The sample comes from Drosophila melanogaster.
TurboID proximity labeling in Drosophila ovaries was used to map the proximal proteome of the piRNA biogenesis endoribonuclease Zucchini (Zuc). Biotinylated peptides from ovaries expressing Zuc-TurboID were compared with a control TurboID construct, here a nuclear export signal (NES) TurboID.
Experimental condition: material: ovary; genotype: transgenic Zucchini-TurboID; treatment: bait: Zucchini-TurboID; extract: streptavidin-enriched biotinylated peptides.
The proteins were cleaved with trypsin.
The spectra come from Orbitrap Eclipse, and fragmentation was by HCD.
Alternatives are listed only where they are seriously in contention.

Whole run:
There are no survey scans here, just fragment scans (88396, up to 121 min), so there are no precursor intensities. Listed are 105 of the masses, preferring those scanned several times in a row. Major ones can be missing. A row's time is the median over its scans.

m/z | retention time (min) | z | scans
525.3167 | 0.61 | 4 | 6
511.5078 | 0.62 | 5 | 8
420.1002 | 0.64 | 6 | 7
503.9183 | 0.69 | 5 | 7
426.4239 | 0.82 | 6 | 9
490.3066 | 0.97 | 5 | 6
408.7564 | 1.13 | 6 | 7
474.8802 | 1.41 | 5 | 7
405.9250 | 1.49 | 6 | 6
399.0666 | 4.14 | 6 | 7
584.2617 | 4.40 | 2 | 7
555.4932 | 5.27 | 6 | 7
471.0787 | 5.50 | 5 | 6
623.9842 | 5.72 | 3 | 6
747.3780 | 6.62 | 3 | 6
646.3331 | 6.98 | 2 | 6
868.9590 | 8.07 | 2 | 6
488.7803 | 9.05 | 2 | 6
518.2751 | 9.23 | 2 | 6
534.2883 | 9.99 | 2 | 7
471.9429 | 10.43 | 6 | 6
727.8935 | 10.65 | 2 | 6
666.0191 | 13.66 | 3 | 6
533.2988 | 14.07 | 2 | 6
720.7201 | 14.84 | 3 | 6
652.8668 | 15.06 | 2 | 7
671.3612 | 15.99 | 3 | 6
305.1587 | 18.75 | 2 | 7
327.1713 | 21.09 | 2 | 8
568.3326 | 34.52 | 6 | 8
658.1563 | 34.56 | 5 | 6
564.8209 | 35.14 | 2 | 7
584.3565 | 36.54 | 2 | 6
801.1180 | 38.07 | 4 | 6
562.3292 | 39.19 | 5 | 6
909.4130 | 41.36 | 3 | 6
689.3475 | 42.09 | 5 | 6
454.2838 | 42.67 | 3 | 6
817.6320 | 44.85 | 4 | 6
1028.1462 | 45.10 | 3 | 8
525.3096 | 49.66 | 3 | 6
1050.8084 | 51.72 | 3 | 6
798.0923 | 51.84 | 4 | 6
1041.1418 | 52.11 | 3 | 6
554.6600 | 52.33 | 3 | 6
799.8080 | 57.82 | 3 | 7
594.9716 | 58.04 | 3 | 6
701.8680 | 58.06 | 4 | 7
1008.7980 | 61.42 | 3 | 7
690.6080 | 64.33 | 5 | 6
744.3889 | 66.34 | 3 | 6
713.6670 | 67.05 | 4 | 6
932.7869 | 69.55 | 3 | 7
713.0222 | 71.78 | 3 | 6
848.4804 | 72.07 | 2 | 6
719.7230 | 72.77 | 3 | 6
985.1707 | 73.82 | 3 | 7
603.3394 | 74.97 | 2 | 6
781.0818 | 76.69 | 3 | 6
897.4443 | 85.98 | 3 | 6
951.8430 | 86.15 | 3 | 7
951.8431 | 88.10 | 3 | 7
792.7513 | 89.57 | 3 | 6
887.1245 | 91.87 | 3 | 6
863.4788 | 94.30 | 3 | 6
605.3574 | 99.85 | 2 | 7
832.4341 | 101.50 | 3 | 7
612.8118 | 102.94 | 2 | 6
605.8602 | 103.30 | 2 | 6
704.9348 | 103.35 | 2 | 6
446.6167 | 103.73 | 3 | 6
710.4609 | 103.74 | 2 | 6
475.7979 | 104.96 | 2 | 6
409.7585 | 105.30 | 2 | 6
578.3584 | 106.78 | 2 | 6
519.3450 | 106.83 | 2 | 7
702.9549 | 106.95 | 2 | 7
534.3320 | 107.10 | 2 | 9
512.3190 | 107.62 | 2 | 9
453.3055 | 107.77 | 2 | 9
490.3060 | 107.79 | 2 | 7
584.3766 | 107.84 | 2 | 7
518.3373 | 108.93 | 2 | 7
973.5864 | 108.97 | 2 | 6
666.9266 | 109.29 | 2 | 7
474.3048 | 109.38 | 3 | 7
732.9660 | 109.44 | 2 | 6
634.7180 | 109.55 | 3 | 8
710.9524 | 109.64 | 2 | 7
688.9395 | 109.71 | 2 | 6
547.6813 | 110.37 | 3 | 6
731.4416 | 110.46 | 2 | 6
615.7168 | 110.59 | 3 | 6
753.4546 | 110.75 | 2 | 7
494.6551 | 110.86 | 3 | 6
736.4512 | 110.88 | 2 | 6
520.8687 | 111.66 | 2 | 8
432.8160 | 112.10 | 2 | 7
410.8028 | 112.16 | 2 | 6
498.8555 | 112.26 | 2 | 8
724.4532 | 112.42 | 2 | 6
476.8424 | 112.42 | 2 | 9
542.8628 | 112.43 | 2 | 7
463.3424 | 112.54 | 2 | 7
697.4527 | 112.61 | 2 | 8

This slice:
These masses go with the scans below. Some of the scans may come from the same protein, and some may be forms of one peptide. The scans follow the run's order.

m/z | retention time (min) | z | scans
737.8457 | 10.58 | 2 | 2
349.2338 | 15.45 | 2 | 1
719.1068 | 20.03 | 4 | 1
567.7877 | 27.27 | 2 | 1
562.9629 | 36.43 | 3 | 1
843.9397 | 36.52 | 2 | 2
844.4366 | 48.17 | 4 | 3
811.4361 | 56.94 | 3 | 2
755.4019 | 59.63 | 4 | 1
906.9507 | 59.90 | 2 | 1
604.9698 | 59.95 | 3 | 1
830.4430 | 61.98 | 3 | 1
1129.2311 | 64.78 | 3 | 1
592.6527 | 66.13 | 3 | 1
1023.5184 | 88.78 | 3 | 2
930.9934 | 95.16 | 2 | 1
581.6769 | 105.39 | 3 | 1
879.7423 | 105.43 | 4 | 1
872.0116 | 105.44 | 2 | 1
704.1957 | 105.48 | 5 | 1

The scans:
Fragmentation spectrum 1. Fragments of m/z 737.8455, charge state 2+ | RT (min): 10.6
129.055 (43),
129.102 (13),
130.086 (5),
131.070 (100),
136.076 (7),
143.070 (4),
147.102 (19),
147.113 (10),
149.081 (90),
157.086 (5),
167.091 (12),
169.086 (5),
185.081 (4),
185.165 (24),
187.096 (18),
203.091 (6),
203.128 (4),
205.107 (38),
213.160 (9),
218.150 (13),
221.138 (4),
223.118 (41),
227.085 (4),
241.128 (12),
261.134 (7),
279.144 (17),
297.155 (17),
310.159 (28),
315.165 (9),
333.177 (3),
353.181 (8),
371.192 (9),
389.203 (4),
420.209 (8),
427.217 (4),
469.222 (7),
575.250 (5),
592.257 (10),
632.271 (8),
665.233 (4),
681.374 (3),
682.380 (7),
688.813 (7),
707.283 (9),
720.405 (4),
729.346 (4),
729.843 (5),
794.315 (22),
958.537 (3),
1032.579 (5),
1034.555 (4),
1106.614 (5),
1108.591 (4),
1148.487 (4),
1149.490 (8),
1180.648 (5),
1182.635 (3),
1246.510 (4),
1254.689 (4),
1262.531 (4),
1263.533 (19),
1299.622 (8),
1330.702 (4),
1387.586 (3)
Peak annotations: 147.113 (y1), 218.150 (y2), 333.177 (y3), 420.209 (y4), 592.257 (y6), 707.283 (y7), 794.315 (y8), 1148.487 (y9), 1262.531 (y10), 213.160 (b2), 681.374 (b4), 129.102 (y1-H2O), 130.086 (y1-NH3), 315.165 (y3-H2O), 185.165 (a2)
Putative IDs: {"VLNK[Biotin]SDGDSDAK": "high"}
Protein: Eukaryotic translation initiation factor 4G1, isoform B (eIF4G1, A8DZ29)

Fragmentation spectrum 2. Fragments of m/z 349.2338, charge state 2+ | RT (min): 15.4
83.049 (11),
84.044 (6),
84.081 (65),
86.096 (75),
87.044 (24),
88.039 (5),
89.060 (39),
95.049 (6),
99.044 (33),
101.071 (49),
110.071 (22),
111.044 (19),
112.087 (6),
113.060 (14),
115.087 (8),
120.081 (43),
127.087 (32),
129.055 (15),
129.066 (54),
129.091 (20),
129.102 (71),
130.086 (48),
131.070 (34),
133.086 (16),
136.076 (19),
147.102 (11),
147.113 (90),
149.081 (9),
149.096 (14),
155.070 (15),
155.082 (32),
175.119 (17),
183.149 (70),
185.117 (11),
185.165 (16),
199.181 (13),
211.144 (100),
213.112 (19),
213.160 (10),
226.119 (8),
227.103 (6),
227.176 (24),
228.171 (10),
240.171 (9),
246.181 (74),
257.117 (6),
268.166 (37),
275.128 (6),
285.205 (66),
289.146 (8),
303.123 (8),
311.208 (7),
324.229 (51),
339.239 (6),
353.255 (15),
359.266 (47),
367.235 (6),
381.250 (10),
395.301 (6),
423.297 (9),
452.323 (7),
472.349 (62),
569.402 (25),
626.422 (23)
Peak annotations: 147.113 (y1), 246.181 (y2), 359.266 (y3), 472.349 (y4), 569.402 (y5), 285.205 (y5^2+), 626.422 (y6), 129.066 (b2), 226.119 (b3), 129.102 (y1-H2O), 130.086 (y1-NH3), 228.171 (y2-H2O), 101.071 (a2), 268.166 (int GPL), 324.229 (int PLI), 381.250 (int GPLI), 423.297 (int PLIV), 84.081 (imm. K-NH3), 86.096 (imm. L/I)
Putative IDs: {"AGPLIVK": "very high"}
Protein: Eukaryotic translation initiation factor 4G1, isoform B (eIF4G1, A8DZ29)

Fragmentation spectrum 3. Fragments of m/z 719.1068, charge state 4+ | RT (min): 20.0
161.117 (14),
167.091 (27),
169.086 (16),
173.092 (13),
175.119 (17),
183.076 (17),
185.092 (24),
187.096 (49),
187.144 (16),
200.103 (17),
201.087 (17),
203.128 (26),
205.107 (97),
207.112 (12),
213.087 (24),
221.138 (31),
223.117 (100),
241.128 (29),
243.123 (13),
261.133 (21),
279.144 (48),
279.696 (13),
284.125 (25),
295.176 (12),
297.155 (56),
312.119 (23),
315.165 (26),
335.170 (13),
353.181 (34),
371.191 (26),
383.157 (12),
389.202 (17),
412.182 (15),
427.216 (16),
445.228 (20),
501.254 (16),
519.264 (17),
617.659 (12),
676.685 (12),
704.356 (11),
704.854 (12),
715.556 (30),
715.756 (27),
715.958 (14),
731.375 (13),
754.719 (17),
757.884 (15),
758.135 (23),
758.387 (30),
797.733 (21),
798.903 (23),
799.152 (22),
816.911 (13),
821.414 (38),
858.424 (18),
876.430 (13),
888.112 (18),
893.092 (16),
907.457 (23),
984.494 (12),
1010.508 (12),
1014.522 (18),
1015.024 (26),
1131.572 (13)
Peak annotations: 175.119 (y1), 279.696 (y4^2+), 907.457 (y13^2+), 1014.522 (y15^2+), 676.685 (y15^3+), 1131.572 (y17^2+), 754.719 (y17^3+), 797.733 (y18^3+), 821.414 (y19^3+), 213.087 (b2), 284.125 (b3), 412.182 (b4), 185.092 (a2), 1015.024 (y15^2+ isotope)
Putative IDs: {"DPAQAEAYTIYC[Carbamidomethyl]QNRLEYEKRVR": "high"}
Protein: Dorsal interacting protein 4 (lwr, Q7KNM2)

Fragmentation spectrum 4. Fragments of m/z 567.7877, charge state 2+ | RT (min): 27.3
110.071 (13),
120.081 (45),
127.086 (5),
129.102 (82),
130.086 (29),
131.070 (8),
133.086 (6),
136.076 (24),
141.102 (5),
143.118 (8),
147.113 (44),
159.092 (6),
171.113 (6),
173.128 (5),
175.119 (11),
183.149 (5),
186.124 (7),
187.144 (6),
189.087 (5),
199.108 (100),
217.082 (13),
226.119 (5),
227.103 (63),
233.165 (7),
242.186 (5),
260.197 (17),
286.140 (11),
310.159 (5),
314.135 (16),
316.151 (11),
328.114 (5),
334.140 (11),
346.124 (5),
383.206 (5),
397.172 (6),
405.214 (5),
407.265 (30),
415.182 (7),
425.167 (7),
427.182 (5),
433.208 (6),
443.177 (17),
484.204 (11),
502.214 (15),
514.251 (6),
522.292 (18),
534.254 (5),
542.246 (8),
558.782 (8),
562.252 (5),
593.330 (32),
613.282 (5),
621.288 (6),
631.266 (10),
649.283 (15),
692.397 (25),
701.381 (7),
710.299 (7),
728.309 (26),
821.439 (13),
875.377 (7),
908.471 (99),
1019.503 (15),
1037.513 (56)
Peak annotations: 147.113 (y1), 260.197 (y2), 407.265 (y3), 522.292 (y4), 593.330 (y5), 692.397 (y6), 821.439 (y7), 908.471 (y8), 1037.513 (y9), 227.103 (b2), 314.135 (b3), 443.177 (b4), 542.246 (b5), 613.282 (b6), 728.309 (b7), 875.377 (b8), 129.102 (y1-H2O), 130.086 (y1-NH3), 242.186 (y2-H2O), 1019.503 (y9-H2O), 425.167 (b4-H2O), 710.299 (b7-H2O), 199.108 (a2), 286.140 (a3), 415.182 (a4), 514.251 (a5), 558.782 (parent-H2O^2+), 143.118 (int VA-CO), 171.113 (int VA), 189.087 (int ES-CO), 217.082 (int ES), 316.151 (int SEV), 328.114 (int ESE-H2O), 334.140 (int ADF), 346.124 (int ESE), 433.208 (int VADF), 120.081 (imm. F)
Putative IDs: {"PESEVADFIK": "very high"}
Protein: Eukaryotic translation initiation factor 4G1, isoform B (eIF4G1, A8DZ29)

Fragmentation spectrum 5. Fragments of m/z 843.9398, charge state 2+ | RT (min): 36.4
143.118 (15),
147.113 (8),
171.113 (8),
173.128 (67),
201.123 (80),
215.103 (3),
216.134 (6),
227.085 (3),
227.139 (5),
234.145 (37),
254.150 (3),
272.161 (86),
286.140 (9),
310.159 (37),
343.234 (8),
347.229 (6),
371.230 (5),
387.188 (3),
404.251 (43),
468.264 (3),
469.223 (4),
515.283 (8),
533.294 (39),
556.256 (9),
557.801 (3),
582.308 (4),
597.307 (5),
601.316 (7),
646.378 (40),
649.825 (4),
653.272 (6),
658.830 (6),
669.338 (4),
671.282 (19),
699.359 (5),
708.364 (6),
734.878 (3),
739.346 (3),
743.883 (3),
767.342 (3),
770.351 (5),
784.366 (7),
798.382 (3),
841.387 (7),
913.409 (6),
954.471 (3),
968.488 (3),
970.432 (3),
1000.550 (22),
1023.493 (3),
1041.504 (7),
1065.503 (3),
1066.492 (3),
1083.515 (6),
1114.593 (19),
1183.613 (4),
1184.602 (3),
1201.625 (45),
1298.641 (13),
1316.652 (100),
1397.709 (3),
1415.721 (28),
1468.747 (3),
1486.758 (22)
Peak annotations: 147.113 (y1), 234.145 (y2), 347.229 (y3), 404.251 (y4), 533.294 (y5), 646.378 (y6), 1000.550 (y7), 1114.593 (y8), 557.801 (y8^2+), 1201.625 (y9), 601.316 (y9^2+), 1316.652 (y10), 658.830 (y10^2+), 1415.721 (y11), 708.364 (y11^2+), 1486.758 (y12), 743.883 (y12^2+), 201.123 (b2), 272.161 (b3), 371.230 (b4), 1041.504 (b8), 216.134 (y2-H2O), 515.283 (y5-H2O), 1183.613 (y9-H2O), 1184.602 (y9-NH3), 1298.641 (y10-H2O), 649.825 (y10-H2O^2+), 1397.709 (y11-H2O), 699.359 (y11-H2O^2+), 1468.747 (y12-H2O), 734.878 (y12-H2O^2+), 254.150 (b3-H2O), 1023.493 (b8-H2O), 173.128 (a2), 343.234 (a4), 143.118 (int AV-CO), 171.113 (int AV), 215.103 (int VD), 286.140 (int AVD), 387.188 (int EGLS), 468.264 (int K[Biotin]L), 469.223 (int NK[Biotin]), 556.256 (int SNK[Biotin]), 582.308 (int NK[Biotin]L), 597.307 (int K[Biotin]LE), 669.338 (int SNK[Biotin]L), 671.282 (int DSNK[Biotin])
Putative IDs: {"SLAVDSNK[Biotin]LEGLSK": "high"}
Protein: Eukaryotic translation initiation factor 4G1, isoform B (eIF4G1, A8DZ29)

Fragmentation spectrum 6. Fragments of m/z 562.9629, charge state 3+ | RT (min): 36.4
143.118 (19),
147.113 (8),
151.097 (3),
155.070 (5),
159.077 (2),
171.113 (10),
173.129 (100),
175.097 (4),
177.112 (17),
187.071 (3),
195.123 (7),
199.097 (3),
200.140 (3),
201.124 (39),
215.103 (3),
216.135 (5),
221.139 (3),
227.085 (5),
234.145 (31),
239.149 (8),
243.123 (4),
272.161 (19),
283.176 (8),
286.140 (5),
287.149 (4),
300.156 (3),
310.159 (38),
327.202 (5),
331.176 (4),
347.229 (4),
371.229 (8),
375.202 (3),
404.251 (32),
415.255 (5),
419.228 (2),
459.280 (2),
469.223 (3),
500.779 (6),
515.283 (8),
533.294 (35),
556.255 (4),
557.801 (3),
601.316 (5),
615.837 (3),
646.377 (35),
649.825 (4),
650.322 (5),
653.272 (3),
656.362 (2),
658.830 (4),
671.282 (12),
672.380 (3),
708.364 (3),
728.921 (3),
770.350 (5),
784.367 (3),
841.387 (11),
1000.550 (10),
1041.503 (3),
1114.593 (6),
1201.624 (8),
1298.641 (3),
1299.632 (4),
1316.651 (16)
The same neutral mass as scan 5, in a different charge state and at about the same time. Shared peaks include that scan's y7, y8, y8^2+, y9, y9^2+, y10, y10^2+ and y11^2+.
Peak annotations: 147.113 (y1), 234.145 (y2), 347.229 (y3), 404.251 (y4), 533.294 (y5), 646.377 (y6), 1000.550 (y7), 500.779 (y7^2+), 1114.593 (y8), 557.801 (y8^2+), 1201.624 (y9), 601.316 (y9^2+), 1316.651 (y10), 658.830 (y10^2+), 708.364 (y11^2+), 201.124 (b2), 272.161 (b3), 371.229 (b4), 1041.503 (b8), 216.135 (y2-H2O), 515.283 (y5-H2O), 1298.641 (y10-H2O), 1299.632 (y10-NH3), 649.825 (y10-H2O^2+), 650.322 (y10-NH3^2+), 173.129 (a2), 143.118 (int AV-CO), 159.077 (int EG-CO), 171.113 (int AV), 187.071 (int EG), 215.103 (int VD), 286.140 (int AVD), 300.156 (int LEG), 469.223 (int NK[Biotin]), 556.255 (int SNK[Biotin]), 671.282 (int DSNK[Biotin])
Putative IDs: {"SLAVDSNK[Biotin]LEGLSK": "high"}
Protein: Eukaryotic translation initiation factor 4G1, isoform B (eIF4G1, A8DZ29)

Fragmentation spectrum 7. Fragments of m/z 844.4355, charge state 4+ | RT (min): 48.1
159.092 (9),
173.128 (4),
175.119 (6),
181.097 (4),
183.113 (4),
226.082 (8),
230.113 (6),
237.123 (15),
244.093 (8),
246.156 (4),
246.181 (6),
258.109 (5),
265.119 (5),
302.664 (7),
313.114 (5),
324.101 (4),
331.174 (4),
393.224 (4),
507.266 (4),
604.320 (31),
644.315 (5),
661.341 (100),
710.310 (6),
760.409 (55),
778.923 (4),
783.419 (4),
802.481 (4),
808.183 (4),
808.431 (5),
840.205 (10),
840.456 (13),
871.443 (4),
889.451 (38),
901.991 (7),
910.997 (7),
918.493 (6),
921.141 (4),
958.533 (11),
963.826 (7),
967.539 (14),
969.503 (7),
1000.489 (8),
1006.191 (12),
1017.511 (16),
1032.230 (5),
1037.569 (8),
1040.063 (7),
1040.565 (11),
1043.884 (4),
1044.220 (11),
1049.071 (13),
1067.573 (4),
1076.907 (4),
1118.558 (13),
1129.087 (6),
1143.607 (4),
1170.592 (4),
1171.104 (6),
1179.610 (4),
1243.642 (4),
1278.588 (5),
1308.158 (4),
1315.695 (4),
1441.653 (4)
Peak annotations: 175.119 (y1), 246.156 (y2), 393.224 (y3), 507.266 (y4), 604.320 (y5), 302.664 (y5^2+), 661.341 (y6), 331.174 (y6^2+), 760.409 (y7), 889.451 (y8), 1017.511 (y9), 1118.558 (y10), 1278.588 (y11), 1441.653 (y12), 244.093 (b2), 1315.695 (b12), 910.997 (b16^2+), 967.539 (b17^2+), 1049.071 (b18^2+), 1129.087 (b19^2+), 1179.610 (b20^2+), 1243.642 (b21^2+), 1308.158 (b22^2+), 644.315 (y6-NH3), 871.443 (y8-H2O), 1000.489 (y9-NH3), 226.082 (b2-H2O), 313.114 (b3-H2O), 710.310 (b7-H2O), 901.991 (b16-H2O^2+), 958.533 (b17-H2O^2+), 1040.063 (b18-H2O^2+), 1040.565 (b18-NH3^2+), 1171.104 (b20-NH3^2+), 230.113 (int TQ), 237.123 (int TY-CO), 258.109 (int QE), 265.119 (int TY), 324.101 (int YC[Carbamidomethyl])
Putative IDs: {"ENSPSNVAKKFLKTYLIYC[Carbamidomethyl]TQEVGPNFAR": "very high"}
Protein: Eukaryotic translation initiation factor 4G1, isoform B (eIF4G1, A8DZ29)

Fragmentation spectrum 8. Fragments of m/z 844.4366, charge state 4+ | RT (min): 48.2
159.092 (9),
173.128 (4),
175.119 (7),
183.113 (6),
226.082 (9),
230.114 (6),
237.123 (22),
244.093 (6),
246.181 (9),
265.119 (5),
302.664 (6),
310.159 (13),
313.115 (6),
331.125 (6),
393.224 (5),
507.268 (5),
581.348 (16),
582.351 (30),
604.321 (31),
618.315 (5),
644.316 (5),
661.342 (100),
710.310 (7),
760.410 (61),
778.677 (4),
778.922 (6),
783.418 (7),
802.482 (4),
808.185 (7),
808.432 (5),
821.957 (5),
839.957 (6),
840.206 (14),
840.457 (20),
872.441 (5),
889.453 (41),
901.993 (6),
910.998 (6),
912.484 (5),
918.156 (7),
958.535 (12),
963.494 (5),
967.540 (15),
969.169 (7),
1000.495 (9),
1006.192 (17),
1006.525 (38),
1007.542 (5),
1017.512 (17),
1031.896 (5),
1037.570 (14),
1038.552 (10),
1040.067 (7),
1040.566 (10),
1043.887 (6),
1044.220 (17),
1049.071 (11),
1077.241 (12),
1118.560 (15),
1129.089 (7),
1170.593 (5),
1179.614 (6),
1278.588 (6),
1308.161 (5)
Same precursor as scan 7 and at about the same time. Shared peaks include scan 7's y5, y5^2+, y6, y7, y8, y9, y10 and y11.
Peak annotations: 175.119 (y1), 393.224 (y3), 507.268 (y4), 604.321 (y5), 302.664 (y5^2+), 661.342 (y6), 760.410 (y7), 889.453 (y8), 1017.512 (y9), 1118.560 (y10), 1278.588 (y11), 244.093 (b2), 331.125 (b3), 910.998 (b16^2+), 967.540 (b17^2+), 1049.071 (b18^2+), 1129.089 (b19^2+), 1179.614 (b20^2+), 1308.161 (b22^2+), 872.441 (b22^3+), 644.316 (y6-NH3), 226.082 (b2-H2O), 313.115 (b3-H2O), 710.310 (b7-H2O), 901.993 (b16-H2O^2+), 958.535 (b17-H2O^2+), 1040.067 (b18-H2O^2+), 1040.566 (b18-NH3^2+), 230.114 (int TQ), 237.123 (int TY-CO), 265.119 (int TY)
Putative IDs: {"ENSPSNVAKKFLKTYLIYC[Carbamidomethyl]TQEVGPNFAR": "very high"}
Protein: Eukaryotic translation initiation factor 4G1, isoform B (eIF4G1, A8DZ29)

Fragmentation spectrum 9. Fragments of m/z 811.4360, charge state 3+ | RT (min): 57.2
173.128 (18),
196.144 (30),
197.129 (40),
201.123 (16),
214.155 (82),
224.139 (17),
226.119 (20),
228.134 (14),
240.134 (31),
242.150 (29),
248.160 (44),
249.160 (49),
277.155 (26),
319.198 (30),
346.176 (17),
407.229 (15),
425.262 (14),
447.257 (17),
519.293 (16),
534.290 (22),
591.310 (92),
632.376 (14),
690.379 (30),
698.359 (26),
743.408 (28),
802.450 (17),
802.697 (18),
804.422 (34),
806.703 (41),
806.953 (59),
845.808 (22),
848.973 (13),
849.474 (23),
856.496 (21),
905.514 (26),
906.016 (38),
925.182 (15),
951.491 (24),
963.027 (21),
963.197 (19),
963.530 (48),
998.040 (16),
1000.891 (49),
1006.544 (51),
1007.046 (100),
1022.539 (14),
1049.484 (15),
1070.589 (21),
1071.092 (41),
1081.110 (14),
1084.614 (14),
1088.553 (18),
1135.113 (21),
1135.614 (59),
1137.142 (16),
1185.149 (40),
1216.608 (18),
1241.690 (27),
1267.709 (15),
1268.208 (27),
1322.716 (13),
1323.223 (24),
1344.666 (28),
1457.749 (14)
Peak annotations: 425.262 (y3), 698.359 (y6), 1088.553 (y9), 1216.608 (y10), 1344.666 (y11), 1457.749 (y12), 1135.113 (y20^2+), 277.155 (b2), 346.176 (b3-H2O), 249.160 (a2)
Putative IDs: {"YLSIAVSQLIQQNYISADHLR": "high"}
Protein: Eukaryotic translation initiation factor 4G1, isoform B (eIF4G1, A8DZ29)
Looks chimeric with: QILNKYLVEKSDLLVRYTIFNVGSGAATK [z=4] - 242.150 (b2), 248.160 (y2), 319.198 (y3), 447.257 (y5), 534.290 (y6), 591.310 (y7), 690.379 (y8), 804.422 (y9), 951.491 (y10)

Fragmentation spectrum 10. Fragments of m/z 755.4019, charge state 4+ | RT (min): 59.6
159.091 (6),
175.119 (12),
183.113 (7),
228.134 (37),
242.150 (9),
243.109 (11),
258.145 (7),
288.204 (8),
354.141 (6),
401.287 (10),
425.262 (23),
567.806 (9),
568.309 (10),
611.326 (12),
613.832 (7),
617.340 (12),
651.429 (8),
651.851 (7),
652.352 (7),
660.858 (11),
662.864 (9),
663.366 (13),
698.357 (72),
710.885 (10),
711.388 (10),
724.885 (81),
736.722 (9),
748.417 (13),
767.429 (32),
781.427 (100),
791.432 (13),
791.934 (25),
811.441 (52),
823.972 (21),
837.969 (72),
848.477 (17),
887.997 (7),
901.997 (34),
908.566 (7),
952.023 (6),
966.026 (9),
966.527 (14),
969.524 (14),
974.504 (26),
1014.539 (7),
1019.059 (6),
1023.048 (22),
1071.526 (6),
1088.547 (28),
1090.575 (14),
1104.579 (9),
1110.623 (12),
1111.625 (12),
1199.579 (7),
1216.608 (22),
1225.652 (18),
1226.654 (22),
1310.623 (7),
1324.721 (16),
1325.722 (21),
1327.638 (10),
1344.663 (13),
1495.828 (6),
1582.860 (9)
Relative to scan 9, this peptide measures about 586.29 Da heavier. Recurring here: that scan's y3, y6, y9, y10 and y11.
Peak annotations: 175.119 (y1), 288.204 (y2), 425.262 (y3), 611.326 (y5), 698.357 (y6), 811.441 (y7), 974.504 (y8), 1088.547 (y9), 1216.608 (y10), 1344.663 (y11), 567.806 (b9^2+), 617.340 (b10^2+), 660.858 (b11^2+), 724.885 (b12^2+), 781.427 (b13^2+), 837.969 (b14^2+), 901.997 (b15^2+), 966.026 (b16^2+), 1023.048 (b17^2+), 1104.579 (b18^2+), 736.722 (b18^3+), 1071.526 (y9-NH3), 1199.579 (y10-NH3), 1327.638 (y11-NH3), 651.851 (b11-H2O^2+), 1014.539 (b17-NH3^2+), 242.150 (int QL), 243.109 (int QN), 258.145 (int AVS), 568.309 (b9^2+ isotope), 652.352 (b11-H2O^2+ isotope), 966.527 (b16^2+ isotope)
Putative IDs: {"[Gln->pyro-Glu]-QYRRYLSIAVSQLIQQNYISADHLR": "very high"}
Protein: Eukaryotic translation initiation factor 4G1, isoform B (eIF4G1, A8DZ29)
Looks chimeric with: LNVNQLSGIVDSDSGLHIILR [z=3] - 228.134 (b2), 401.287 (y3), 651.429 (y5), 908.566 (y8), 1110.623 (y10), 1225.652 (y11), 1324.721 (y12)

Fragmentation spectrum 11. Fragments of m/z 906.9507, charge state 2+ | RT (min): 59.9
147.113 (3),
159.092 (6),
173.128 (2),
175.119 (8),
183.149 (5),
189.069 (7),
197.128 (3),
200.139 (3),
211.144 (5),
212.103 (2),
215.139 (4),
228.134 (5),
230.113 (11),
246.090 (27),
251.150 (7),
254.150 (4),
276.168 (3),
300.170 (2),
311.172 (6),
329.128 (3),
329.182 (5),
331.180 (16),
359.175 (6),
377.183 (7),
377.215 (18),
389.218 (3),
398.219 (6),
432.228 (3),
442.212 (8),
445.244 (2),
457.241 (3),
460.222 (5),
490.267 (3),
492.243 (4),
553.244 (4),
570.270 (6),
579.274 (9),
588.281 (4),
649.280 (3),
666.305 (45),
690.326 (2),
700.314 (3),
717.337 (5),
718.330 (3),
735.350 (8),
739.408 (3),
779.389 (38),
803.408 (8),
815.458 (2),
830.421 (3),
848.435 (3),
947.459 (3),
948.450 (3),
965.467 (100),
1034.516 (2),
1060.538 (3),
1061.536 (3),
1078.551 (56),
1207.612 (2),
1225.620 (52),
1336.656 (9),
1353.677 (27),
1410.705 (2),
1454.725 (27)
Peak annotations: 175.119 (y1), 276.168 (y2), 377.215 (y3), 492.243 (y4), 579.274 (y5), 666.305 (y6), 779.389 (y7), 965.467 (y8), 1078.551 (y9), 1225.620 (y10), 1353.677 (y11), 1454.725 (y12), 189.069 (b2), 246.090 (b3), 359.175 (b4), 460.222 (b5), 588.281 (b6), 735.350 (b7), 848.435 (b8), 1034.516 (b9), 649.280 (y6-NH3), 947.459 (y8-H2O), 948.450 (y8-NH3), 1060.538 (y9-H2O), 1061.536 (y9-NH3), 1207.612 (y10-H2O), 1336.656 (y11-NH3), 442.212 (b5-H2O), 570.270 (b6-H2O), 717.337 (b7-H2O), 830.421 (b8-H2O), 331.180 (a4), 432.228 (a5), 197.128 (int LT-H2O), 212.103 (int TQ-H2O), 215.139 (int LT), 228.134 (int GGL), 230.113 (int TQ), 300.170 (int IW), 329.182 (int GGLT), 377.183 (int TQF), 389.218 (int QFI), 490.267 (int LTQF), 159.092 (imm. W)
Putative IDs: {"MGGLTQFIWISSDTTR": "very high"}
Protein: Eukaryotic translation initiation factor 4G1, isoform B (eIF4G1, A8DZ29)

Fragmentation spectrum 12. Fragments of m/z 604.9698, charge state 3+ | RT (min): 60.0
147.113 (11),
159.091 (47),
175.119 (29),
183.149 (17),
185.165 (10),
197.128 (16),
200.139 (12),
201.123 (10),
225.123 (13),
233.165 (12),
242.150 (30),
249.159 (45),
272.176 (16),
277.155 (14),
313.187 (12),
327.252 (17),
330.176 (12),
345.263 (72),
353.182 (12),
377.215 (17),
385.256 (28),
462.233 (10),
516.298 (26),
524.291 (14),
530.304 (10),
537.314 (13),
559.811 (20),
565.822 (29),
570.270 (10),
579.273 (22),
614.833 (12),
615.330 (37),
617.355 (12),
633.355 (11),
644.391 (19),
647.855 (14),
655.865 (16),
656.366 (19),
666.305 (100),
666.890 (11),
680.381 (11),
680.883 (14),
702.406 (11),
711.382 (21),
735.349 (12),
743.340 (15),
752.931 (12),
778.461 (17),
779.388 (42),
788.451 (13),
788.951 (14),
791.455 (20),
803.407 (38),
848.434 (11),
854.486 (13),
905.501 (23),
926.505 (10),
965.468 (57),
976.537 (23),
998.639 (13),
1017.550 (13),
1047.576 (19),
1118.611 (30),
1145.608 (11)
Same neutral mass as scan 11, in a different charge state and at about the same time. Shared peaks include that scan's b7, b8, y1, y3, y5, y6, y7 and y8.
Peak annotations: 175.119 (y1), 377.215 (y3), 579.273 (y5), 666.305 (y6), 779.388 (y7), 965.468 (y8), 735.349 (b7), 848.434 (b8), 570.270 (b6-H2O), 159.091 (imm. W)
Putative IDs: {"MGGLTQFIWISSDTTR": "high"}
Protein: Eukaryotic translation initiation factor 4G1, isoform B (eIF4G1, A8DZ29)
Looks chimeric with: LYGFKIHSLAYQIQLQAAANFKMPLR [z=5] - 277.155 (b2), 385.256 (y3), 516.298 (y4), 644.391 (y5), 791.455 (y6), 905.501 (y7), 976.537 (y8), 1047.576 (y9), 1118.611 (y10)

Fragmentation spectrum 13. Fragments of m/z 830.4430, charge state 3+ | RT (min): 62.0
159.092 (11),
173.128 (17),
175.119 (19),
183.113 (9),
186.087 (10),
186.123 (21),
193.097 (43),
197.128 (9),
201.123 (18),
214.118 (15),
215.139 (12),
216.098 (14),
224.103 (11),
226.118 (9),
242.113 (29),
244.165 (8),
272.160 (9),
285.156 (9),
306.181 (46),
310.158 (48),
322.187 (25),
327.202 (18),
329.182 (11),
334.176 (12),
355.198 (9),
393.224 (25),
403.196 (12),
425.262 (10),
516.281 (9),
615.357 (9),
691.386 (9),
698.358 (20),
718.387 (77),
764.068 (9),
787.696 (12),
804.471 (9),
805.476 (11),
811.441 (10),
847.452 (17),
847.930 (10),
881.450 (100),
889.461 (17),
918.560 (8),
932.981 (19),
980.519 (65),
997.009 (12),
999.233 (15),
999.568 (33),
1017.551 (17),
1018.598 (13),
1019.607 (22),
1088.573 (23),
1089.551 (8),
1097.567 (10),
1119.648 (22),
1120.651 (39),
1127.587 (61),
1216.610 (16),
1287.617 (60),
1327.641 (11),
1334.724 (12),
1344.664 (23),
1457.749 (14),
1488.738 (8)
Peak annotations: 175.119 (y1), 425.262 (y3), 698.358 (y6), 811.441 (y7), 1216.610 (y10), 1344.664 (y11), 1457.749 (y12), 334.176 (b2), 1327.641 (y11-NH3), 403.196 (b3-H2O), 516.281 (b4-H2O), 193.097 (a1), 306.181 (a2)
Putative IDs: {"[Carbamidomethyl]-YLSIAVSQLIQQNYISADHLR": "very low"}
Protein: Eukaryotic translation initiation factor 4G1, isoform B (eIF4G1, A8DZ29), if the peptide is right

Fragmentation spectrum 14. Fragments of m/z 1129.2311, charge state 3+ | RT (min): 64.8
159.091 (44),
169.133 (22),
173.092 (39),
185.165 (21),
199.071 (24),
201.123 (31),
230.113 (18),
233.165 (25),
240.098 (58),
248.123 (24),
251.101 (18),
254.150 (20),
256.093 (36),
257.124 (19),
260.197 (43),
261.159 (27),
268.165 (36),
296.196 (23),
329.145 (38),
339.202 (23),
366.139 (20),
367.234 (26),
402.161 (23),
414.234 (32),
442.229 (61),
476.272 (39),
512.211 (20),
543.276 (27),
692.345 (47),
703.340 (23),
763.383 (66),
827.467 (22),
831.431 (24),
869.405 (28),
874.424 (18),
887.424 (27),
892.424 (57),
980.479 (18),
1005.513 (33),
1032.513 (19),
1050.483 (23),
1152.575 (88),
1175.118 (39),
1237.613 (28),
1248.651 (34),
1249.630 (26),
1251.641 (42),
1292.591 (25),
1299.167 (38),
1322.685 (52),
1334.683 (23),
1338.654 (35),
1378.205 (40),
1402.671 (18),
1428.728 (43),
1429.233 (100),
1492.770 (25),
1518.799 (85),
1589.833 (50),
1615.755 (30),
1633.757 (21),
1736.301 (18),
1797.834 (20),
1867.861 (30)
Peak annotations: 260.197 (y2), 476.272 (y4), 692.345 (y6), 763.383 (y7), 892.424 (y8), 1005.513 (y9), 1152.575 (y10), 1251.641 (y11), 1322.685 (y12), 1518.799 (y14), 1589.833 (y15), 1175.118 (y22^2+), 1248.651 (y23^2+), 1299.167 (y24^2+), 1334.683 (y25^2+), 1378.205 (y26^2+), 1428.728 (y27^2+), 1492.770 (y28^2+), 402.161 (b4), 1867.861 (b18), 1032.513 (b20^2+), 874.424 (y8-H2O), 256.093 (b3-H2O), 512.211 (b5-H2O), 1338.654 (b26-H2O^2+), 173.092 (int AT), 230.113 (int QT), 233.165 (int FI-CO), 257.124 (int QQ), 261.159 (int FI), 268.165 (int VAP), 339.202 (int APVA), 367.234 (int VAPV), 1429.233 (y27^2+ isotope)
Putative IDs: {"GSEQQTSATFSQTTRSVAPVAVFIEASETDLK": "very high"}
Protein: Eukaryotic translation initiation factor 4G1, isoform B (eIF4G1, A8DZ29)

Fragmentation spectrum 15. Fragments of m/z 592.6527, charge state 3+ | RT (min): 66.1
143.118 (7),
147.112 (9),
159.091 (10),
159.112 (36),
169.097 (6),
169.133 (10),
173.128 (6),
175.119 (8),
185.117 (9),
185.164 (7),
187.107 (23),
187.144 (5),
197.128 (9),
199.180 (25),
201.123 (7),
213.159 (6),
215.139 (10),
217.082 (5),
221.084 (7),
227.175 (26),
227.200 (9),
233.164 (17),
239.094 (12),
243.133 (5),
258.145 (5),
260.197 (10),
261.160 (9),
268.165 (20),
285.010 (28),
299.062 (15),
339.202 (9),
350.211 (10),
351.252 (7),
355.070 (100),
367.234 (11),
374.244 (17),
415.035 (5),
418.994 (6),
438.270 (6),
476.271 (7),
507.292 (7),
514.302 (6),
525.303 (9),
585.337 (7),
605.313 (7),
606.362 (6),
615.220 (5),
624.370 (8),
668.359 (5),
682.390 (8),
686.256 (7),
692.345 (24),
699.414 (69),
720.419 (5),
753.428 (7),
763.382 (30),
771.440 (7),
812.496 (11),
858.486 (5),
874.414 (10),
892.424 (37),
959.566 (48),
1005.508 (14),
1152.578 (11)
Against scan 14, this peptide measures about 1609.74 Da lighter. Shared peaks include that scan's y2, y4, y6, y7, y8, y9 and y10.
Peak annotations: 147.112 (y1), 260.197 (y2), 476.271 (y4), 605.313 (y5), 692.345 (y6), 763.382 (y7), 892.424 (y8), 1005.508 (y9), 1152.578 (y10), 187.107 (b2), 258.145 (b3), 525.303 (b6), 624.370 (b7), 771.440 (b8), 874.414 (y8-H2O), 169.097 (b2-H2O), 507.292 (b6-H2O), 606.362 (b7-H2O), 753.428 (b8-H2O), 159.112 (a2), 268.165 (int VAP), 339.202 (int APVA), 367.234 (int VAPV), 514.302 (int PVAVF)
Putative IDs: {"SVAPVAVFIEASETDLK": "very high"}
Protein: Eukaryotic translation initiation factor 4G1, isoform B (eIF4G1, A8DZ29)
Looks chimeric with: LIFLPSILNR [z=2] - 175.119 (y1), 227.175 (b2), 374.244 (b3), 699.414 (y6), 812.496 (y7), 959.566 (y8)

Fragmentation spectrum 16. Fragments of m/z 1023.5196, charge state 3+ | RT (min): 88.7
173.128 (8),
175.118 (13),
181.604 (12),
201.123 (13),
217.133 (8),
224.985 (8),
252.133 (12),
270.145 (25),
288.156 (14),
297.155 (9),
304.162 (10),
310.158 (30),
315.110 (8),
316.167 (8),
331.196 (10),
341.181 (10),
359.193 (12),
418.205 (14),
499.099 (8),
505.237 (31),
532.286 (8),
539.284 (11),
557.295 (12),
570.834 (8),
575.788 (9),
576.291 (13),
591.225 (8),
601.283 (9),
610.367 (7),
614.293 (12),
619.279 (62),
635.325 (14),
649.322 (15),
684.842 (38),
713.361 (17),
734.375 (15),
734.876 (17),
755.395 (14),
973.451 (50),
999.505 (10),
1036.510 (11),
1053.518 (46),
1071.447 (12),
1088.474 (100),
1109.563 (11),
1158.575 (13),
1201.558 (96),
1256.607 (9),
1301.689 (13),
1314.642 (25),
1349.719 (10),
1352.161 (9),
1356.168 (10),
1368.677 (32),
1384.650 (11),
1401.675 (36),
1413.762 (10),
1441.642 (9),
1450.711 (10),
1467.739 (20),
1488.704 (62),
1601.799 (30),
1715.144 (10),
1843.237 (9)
Peak annotations: 175.118 (y1), 304.162 (y2), 418.205 (y3), 505.237 (y4), 619.279 (y5), 973.451 (y6), 1088.474 (y7), 1201.558 (y8), 601.283 (y8^2+), 1314.642 (y9), 1401.675 (y10), 1488.704 (y11), 1601.799 (y12), 201.123 (b2), 288.156 (b3), 359.193 (b4), 557.295 (b6), 755.395 (b8), 1053.518 (b11), 1368.677 (b14), 1467.739 (b15), 1071.447 (y7-NH3), 649.322 (y9-NH3^2+), 1384.650 (y10-NH3), 999.505 (y16-H2O^2+), 270.145 (b3-H2O), 341.181 (b4-H2O), 539.284 (b6-H2O), 1450.711 (b15-NH3), 173.128 (a2), 331.196 (a4), 316.167 (int PFA), 614.293 (int PSNPFA)
Putative IDs: {"LSSAPTPTPSNPFAVLSSLIDK[Biotin]NSNER": "high"}
Protein: Eukaryotic translation initiation factor 4G1, isoform B (eIF4G1, A8DZ29)

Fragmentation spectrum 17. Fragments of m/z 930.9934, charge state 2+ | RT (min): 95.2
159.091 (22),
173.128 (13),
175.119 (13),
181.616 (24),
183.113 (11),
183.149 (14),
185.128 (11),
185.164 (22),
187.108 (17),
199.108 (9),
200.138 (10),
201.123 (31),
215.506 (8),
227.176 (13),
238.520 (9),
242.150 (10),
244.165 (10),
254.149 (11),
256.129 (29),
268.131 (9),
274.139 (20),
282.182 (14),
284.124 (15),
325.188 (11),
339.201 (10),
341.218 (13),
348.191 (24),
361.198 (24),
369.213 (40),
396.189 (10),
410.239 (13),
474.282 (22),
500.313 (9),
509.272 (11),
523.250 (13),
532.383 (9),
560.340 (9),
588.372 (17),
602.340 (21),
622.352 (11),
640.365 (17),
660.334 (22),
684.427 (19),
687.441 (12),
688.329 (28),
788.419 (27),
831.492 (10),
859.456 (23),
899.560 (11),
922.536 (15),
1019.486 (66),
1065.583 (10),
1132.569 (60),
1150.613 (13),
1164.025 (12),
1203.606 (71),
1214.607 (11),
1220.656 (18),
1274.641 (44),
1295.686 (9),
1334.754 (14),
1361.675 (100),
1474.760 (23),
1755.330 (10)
Peak annotations: 175.119 (y1), 361.198 (y2), 474.282 (y3), 602.340 (y4), 788.419 (y5), 859.456 (y6), 1019.486 (y7), 1132.569 (y8), 1203.606 (y9), 1274.641 (y10), 1361.675 (y11), 1474.760 (y12), 187.108 (b2), 274.139 (b3), 256.129 (b3-H2O), 369.213 (b4-H2O), 640.365 (b7-H2O), 173.128 (int SL-CO), 183.113 (int SL-H2O), 185.128 (int AL), 201.123 (int SL), 227.176 (int LL), 242.150 (int QI), 159.091 (imm. W)
Putative IDs: {"SVSLLSAALC[Carbamidomethyl]AWQIWR": "very high"}
Protein: Transmembrane protein 11 homolog, mitochondrial (Pmi, Q8IQ56)

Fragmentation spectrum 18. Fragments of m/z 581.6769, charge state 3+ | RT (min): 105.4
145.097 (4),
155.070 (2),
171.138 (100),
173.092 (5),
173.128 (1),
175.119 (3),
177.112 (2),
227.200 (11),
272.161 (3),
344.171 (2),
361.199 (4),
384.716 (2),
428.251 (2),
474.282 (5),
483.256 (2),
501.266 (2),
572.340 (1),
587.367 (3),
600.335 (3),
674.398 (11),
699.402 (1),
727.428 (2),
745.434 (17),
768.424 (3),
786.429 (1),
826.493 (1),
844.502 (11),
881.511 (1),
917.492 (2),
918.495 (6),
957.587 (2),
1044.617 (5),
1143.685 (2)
Peak annotations: 175.119 (y1), 361.199 (y2), 474.282 (y3), 587.367 (y4), 674.398 (y5), 745.434 (y6), 844.502 (y7), 957.587 (y8), 1044.617 (y9), 1143.685 (y10), 173.092 (b2), 272.161 (b3), 501.266 (b6), 600.335 (b7), 699.402 (b8), 786.429 (b9), 344.171 (y2-NH3), 727.428 (y6-H2O), 826.493 (y7-H2O), 483.256 (b6-H2O), 768.424 (b9-H2O), 881.511 (b10-H2O), 145.097 (a2), 572.340 (a7)
Putative IDs: {"TAVATGVVSLVASLLWR": "very high"}
Protein: Transmembrane protein 11 homolog, mitochondrial (Pmi, Q8IQ56)

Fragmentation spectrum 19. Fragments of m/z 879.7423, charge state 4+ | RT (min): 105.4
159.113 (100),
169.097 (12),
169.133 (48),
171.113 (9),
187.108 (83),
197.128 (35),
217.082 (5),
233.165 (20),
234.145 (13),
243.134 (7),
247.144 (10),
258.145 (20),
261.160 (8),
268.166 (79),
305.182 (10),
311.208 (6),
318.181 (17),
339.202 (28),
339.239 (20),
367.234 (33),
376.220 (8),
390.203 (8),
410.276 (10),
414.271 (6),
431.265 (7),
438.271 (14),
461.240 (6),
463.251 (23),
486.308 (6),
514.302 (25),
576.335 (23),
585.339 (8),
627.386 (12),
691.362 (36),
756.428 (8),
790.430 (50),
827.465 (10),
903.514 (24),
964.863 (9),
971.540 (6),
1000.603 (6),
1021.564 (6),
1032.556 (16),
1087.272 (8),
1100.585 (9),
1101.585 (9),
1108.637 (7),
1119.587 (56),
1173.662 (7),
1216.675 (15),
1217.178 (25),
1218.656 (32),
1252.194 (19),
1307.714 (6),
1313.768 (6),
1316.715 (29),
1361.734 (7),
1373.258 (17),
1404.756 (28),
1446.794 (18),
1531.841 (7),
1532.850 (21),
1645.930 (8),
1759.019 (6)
Peak annotations: 234.145 (y2), 305.182 (y3), 376.220 (y4), 463.251 (y5), 576.335 (y6), 691.362 (y7), 790.430 (y8), 903.514 (y9), 1032.556 (y10), 1119.587 (y11), 1218.656 (y12), 1404.756 (y14), 1532.850 (y15), 1645.930 (y16), 1759.019 (y17), 1000.603 (y19^2+), 1108.637 (y21^2+), 1216.675 (y23^2+), 1252.194 (y24^2+), 1316.715 (y25^2+), 1373.258 (y26^2+), 1446.794 (y27^2+), 964.863 (y27^3+), 1531.841 (y29^2+), 1021.564 (y29^3+), 187.108 (b2), 258.145 (b3), 1101.585 (y11-H2O), 1307.714 (y25-H2O^2+), 169.097 (b2-H2O), 159.113 (a2), 169.133 (int PV-CO), 171.113 (int VA), 197.128 (int PV), 217.082 (int SE), 233.165 (int FI-CO), 243.134 (int IE), 247.144 (int VF), 261.160 (int FI), 268.166 (int VAP), 318.181 (int AVF), 339.202 (int APVA), 367.234 (int VAPV), 390.203 (int FIE), 414.271 (int KSVV), 431.265 (int AVFI), 461.240 (int FIEA), 514.302 (int PVAVF), 627.386 (int PVAVFI), 1217.178 (y23^2+ isotope)
Putative IDs: {"SVAPVAVFIEASETDLKLIKSVVSEIVDLSAASK": "very high"}
Protein: Eukaryotic translation initiation factor 4G1, isoform B (eIF4G1, A8DZ29)

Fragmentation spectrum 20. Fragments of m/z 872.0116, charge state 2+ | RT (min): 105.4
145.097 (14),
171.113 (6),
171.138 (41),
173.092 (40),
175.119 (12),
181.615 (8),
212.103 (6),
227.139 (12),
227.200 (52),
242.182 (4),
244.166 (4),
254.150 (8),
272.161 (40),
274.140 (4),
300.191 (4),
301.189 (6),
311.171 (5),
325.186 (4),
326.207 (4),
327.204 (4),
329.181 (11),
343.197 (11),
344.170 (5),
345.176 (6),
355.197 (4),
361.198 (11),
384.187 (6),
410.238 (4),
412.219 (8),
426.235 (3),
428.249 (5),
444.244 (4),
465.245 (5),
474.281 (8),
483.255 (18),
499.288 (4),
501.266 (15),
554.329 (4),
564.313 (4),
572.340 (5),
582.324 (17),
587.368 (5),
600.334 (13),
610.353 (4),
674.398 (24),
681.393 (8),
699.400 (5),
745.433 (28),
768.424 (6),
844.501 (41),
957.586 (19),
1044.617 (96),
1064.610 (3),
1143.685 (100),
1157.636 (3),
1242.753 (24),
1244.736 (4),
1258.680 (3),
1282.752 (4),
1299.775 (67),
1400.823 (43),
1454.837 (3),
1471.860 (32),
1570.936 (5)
The same neutral mass as scan 18, at another charge and at about the same time. The peaks in common include that scan's y3, y4, y5, y6, y7, y8, y9 and y10.
Peak annotations: 175.119 (y1), 361.198 (y2), 474.281 (y3), 587.368 (y4), 674.398 (y5), 745.433 (y6), 844.501 (y7), 957.586 (y8), 1044.617 (y9), 1143.685 (y10), 1242.753 (y11), 1299.775 (y12), 1400.823 (y13), 1471.860 (y14), 1570.936 (y15), 173.092 (b2), 272.161 (b3), 343.197 (b4), 444.244 (b5), 501.266 (b6), 600.334 (b7), 699.400 (b8), 344.170 (y2-NH3), 1282.752 (y12-NH3), 1454.837 (y14-NH3), 254.150 (b3-H2O), 325.186 (b4-H2O), 426.235 (b5-H2O), 483.255 (b6-H2O), 582.324 (b7-H2O), 681.393 (b8-H2O), 768.424 (b9-H2O), 145.097 (a2), 244.166 (a3), 572.340 (a7), 171.113 (int AV), 300.191 (int VSL), 329.181 (int VATG)
Putative IDs: {"TAVATGVVSLVASLLWR": "very high"}
Protein: Transmembrane protein 11 homolog, mitochondrial (Pmi, Q8IQ56)

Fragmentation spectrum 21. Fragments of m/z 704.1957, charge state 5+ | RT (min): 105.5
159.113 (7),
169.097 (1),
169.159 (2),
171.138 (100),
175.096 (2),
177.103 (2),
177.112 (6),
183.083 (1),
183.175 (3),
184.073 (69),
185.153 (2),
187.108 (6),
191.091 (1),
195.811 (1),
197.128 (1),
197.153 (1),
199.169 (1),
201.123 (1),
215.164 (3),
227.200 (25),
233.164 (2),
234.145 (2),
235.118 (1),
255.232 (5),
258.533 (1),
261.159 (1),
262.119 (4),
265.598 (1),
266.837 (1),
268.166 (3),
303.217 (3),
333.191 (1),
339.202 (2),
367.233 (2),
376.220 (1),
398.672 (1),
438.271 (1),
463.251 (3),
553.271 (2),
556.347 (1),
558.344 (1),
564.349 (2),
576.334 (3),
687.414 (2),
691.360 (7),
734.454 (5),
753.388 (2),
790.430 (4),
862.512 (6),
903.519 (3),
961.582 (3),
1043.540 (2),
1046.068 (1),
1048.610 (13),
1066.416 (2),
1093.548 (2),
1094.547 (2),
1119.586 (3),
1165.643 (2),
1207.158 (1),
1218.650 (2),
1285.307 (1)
Peak annotations: 234.145 (y2), 376.220 (y4), 463.251 (y5), 576.334 (y6), 691.360 (y7), 790.430 (y8), 903.519 (y9), 1119.586 (y11), 1218.650 (y12), 187.108 (b2), 169.097 (b2-H2O), 159.113 (a2)
Putative IDs: {"SVAPVAVFIEASETDLKLIKSVVSEIVDLSAASK at M+1": "high"}
Protein: Eukaryotic translation initiation factor 4G1, isoform B (eIF4G1, A8DZ29)

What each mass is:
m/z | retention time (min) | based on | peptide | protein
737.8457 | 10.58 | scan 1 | VLNK[Biotin]SDGDSDAK | eIF4G1
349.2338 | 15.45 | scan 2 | AGPLIVK | eIF4G1
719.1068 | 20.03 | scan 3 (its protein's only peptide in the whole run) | DPAQAEAYTIYC[Carbamidomethyl]QNRLEYEKRVR | lwr (rests on one peptide)
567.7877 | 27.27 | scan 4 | PESEVADFIK | eIF4G1
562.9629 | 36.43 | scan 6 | SLAVDSNK[Biotin]LEGLSK | eIF4G1
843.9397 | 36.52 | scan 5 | SLAVDSNK[Biotin]LEGLSK | eIF4G1
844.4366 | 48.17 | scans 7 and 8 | ENSPSNVAKKFLKTYLIYC[Carbamidomethyl]TQEVGPNFAR | eIF4G1
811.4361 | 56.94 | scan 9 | YLSIAVSQLIQQNYISADHLR | eIF4G1
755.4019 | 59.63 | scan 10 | [Gln->pyro-Glu]-QYRRYLSIAVSQLIQQNYISADHLR | eIF4G1
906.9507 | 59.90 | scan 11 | MGGLTQFIWISSDTTR | eIF4G1
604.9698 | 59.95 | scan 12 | MGGLTQFIWISSDTTR | eIF4G1
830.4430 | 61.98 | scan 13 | [Carbamidomethyl]-YLSIAVSQLIQQNYISADHLR (only a guess) | eIF4G1, if the peptide is right
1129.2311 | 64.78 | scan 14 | GSEQQTSATFSQTTRSVAPVAVFIEASETDLK | eIF4G1
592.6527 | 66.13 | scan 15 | SVAPVAVFIEASETDLK | eIF4G1
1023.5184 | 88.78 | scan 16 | LSSAPTPTPSNPFAVLSSLIDK[Biotin]NSNER | eIF4G1
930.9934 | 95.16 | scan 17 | SVSLLSAALC[Carbamidomethyl]AWQIWR | Pmi
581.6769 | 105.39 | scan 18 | TAVATGVVSLVASLLWR | Pmi
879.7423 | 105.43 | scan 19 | SVAPVAVFIEASETDLKLIKSVVSEIVDLSAASK | eIF4G1
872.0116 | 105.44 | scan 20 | TAVATGVVSLVASLLWR | Pmi
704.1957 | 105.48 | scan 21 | SVAPVAVFIEASETDLKLIKSVVSEIVDLSAASK at M+1 | eIF4G1

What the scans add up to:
- Scans 1, 2, 4, 5, 6, 7, 8, 9, 10, 11, 12, 14, 15, 16, 19 and 21: 12 peptides of Eukaryotic translation initiation factor 4G1, isoform B (eIF4G1, A8DZ29). These scans cover residues 983-994, 1367-1380, 1391-1433, 1529-1577, 1615-1639, 1667-1673, 1688-1716 and 1731-1740 of its 1919 residues. Scan 13 may belong here too.
- Scans 17, 18 and 20: 2 peptides of Transmembrane protein 11 homolog, mitochondrial (Pmi, Q8IQ56). These scans cover residues 70-86 and 155-170 of its 182 residues.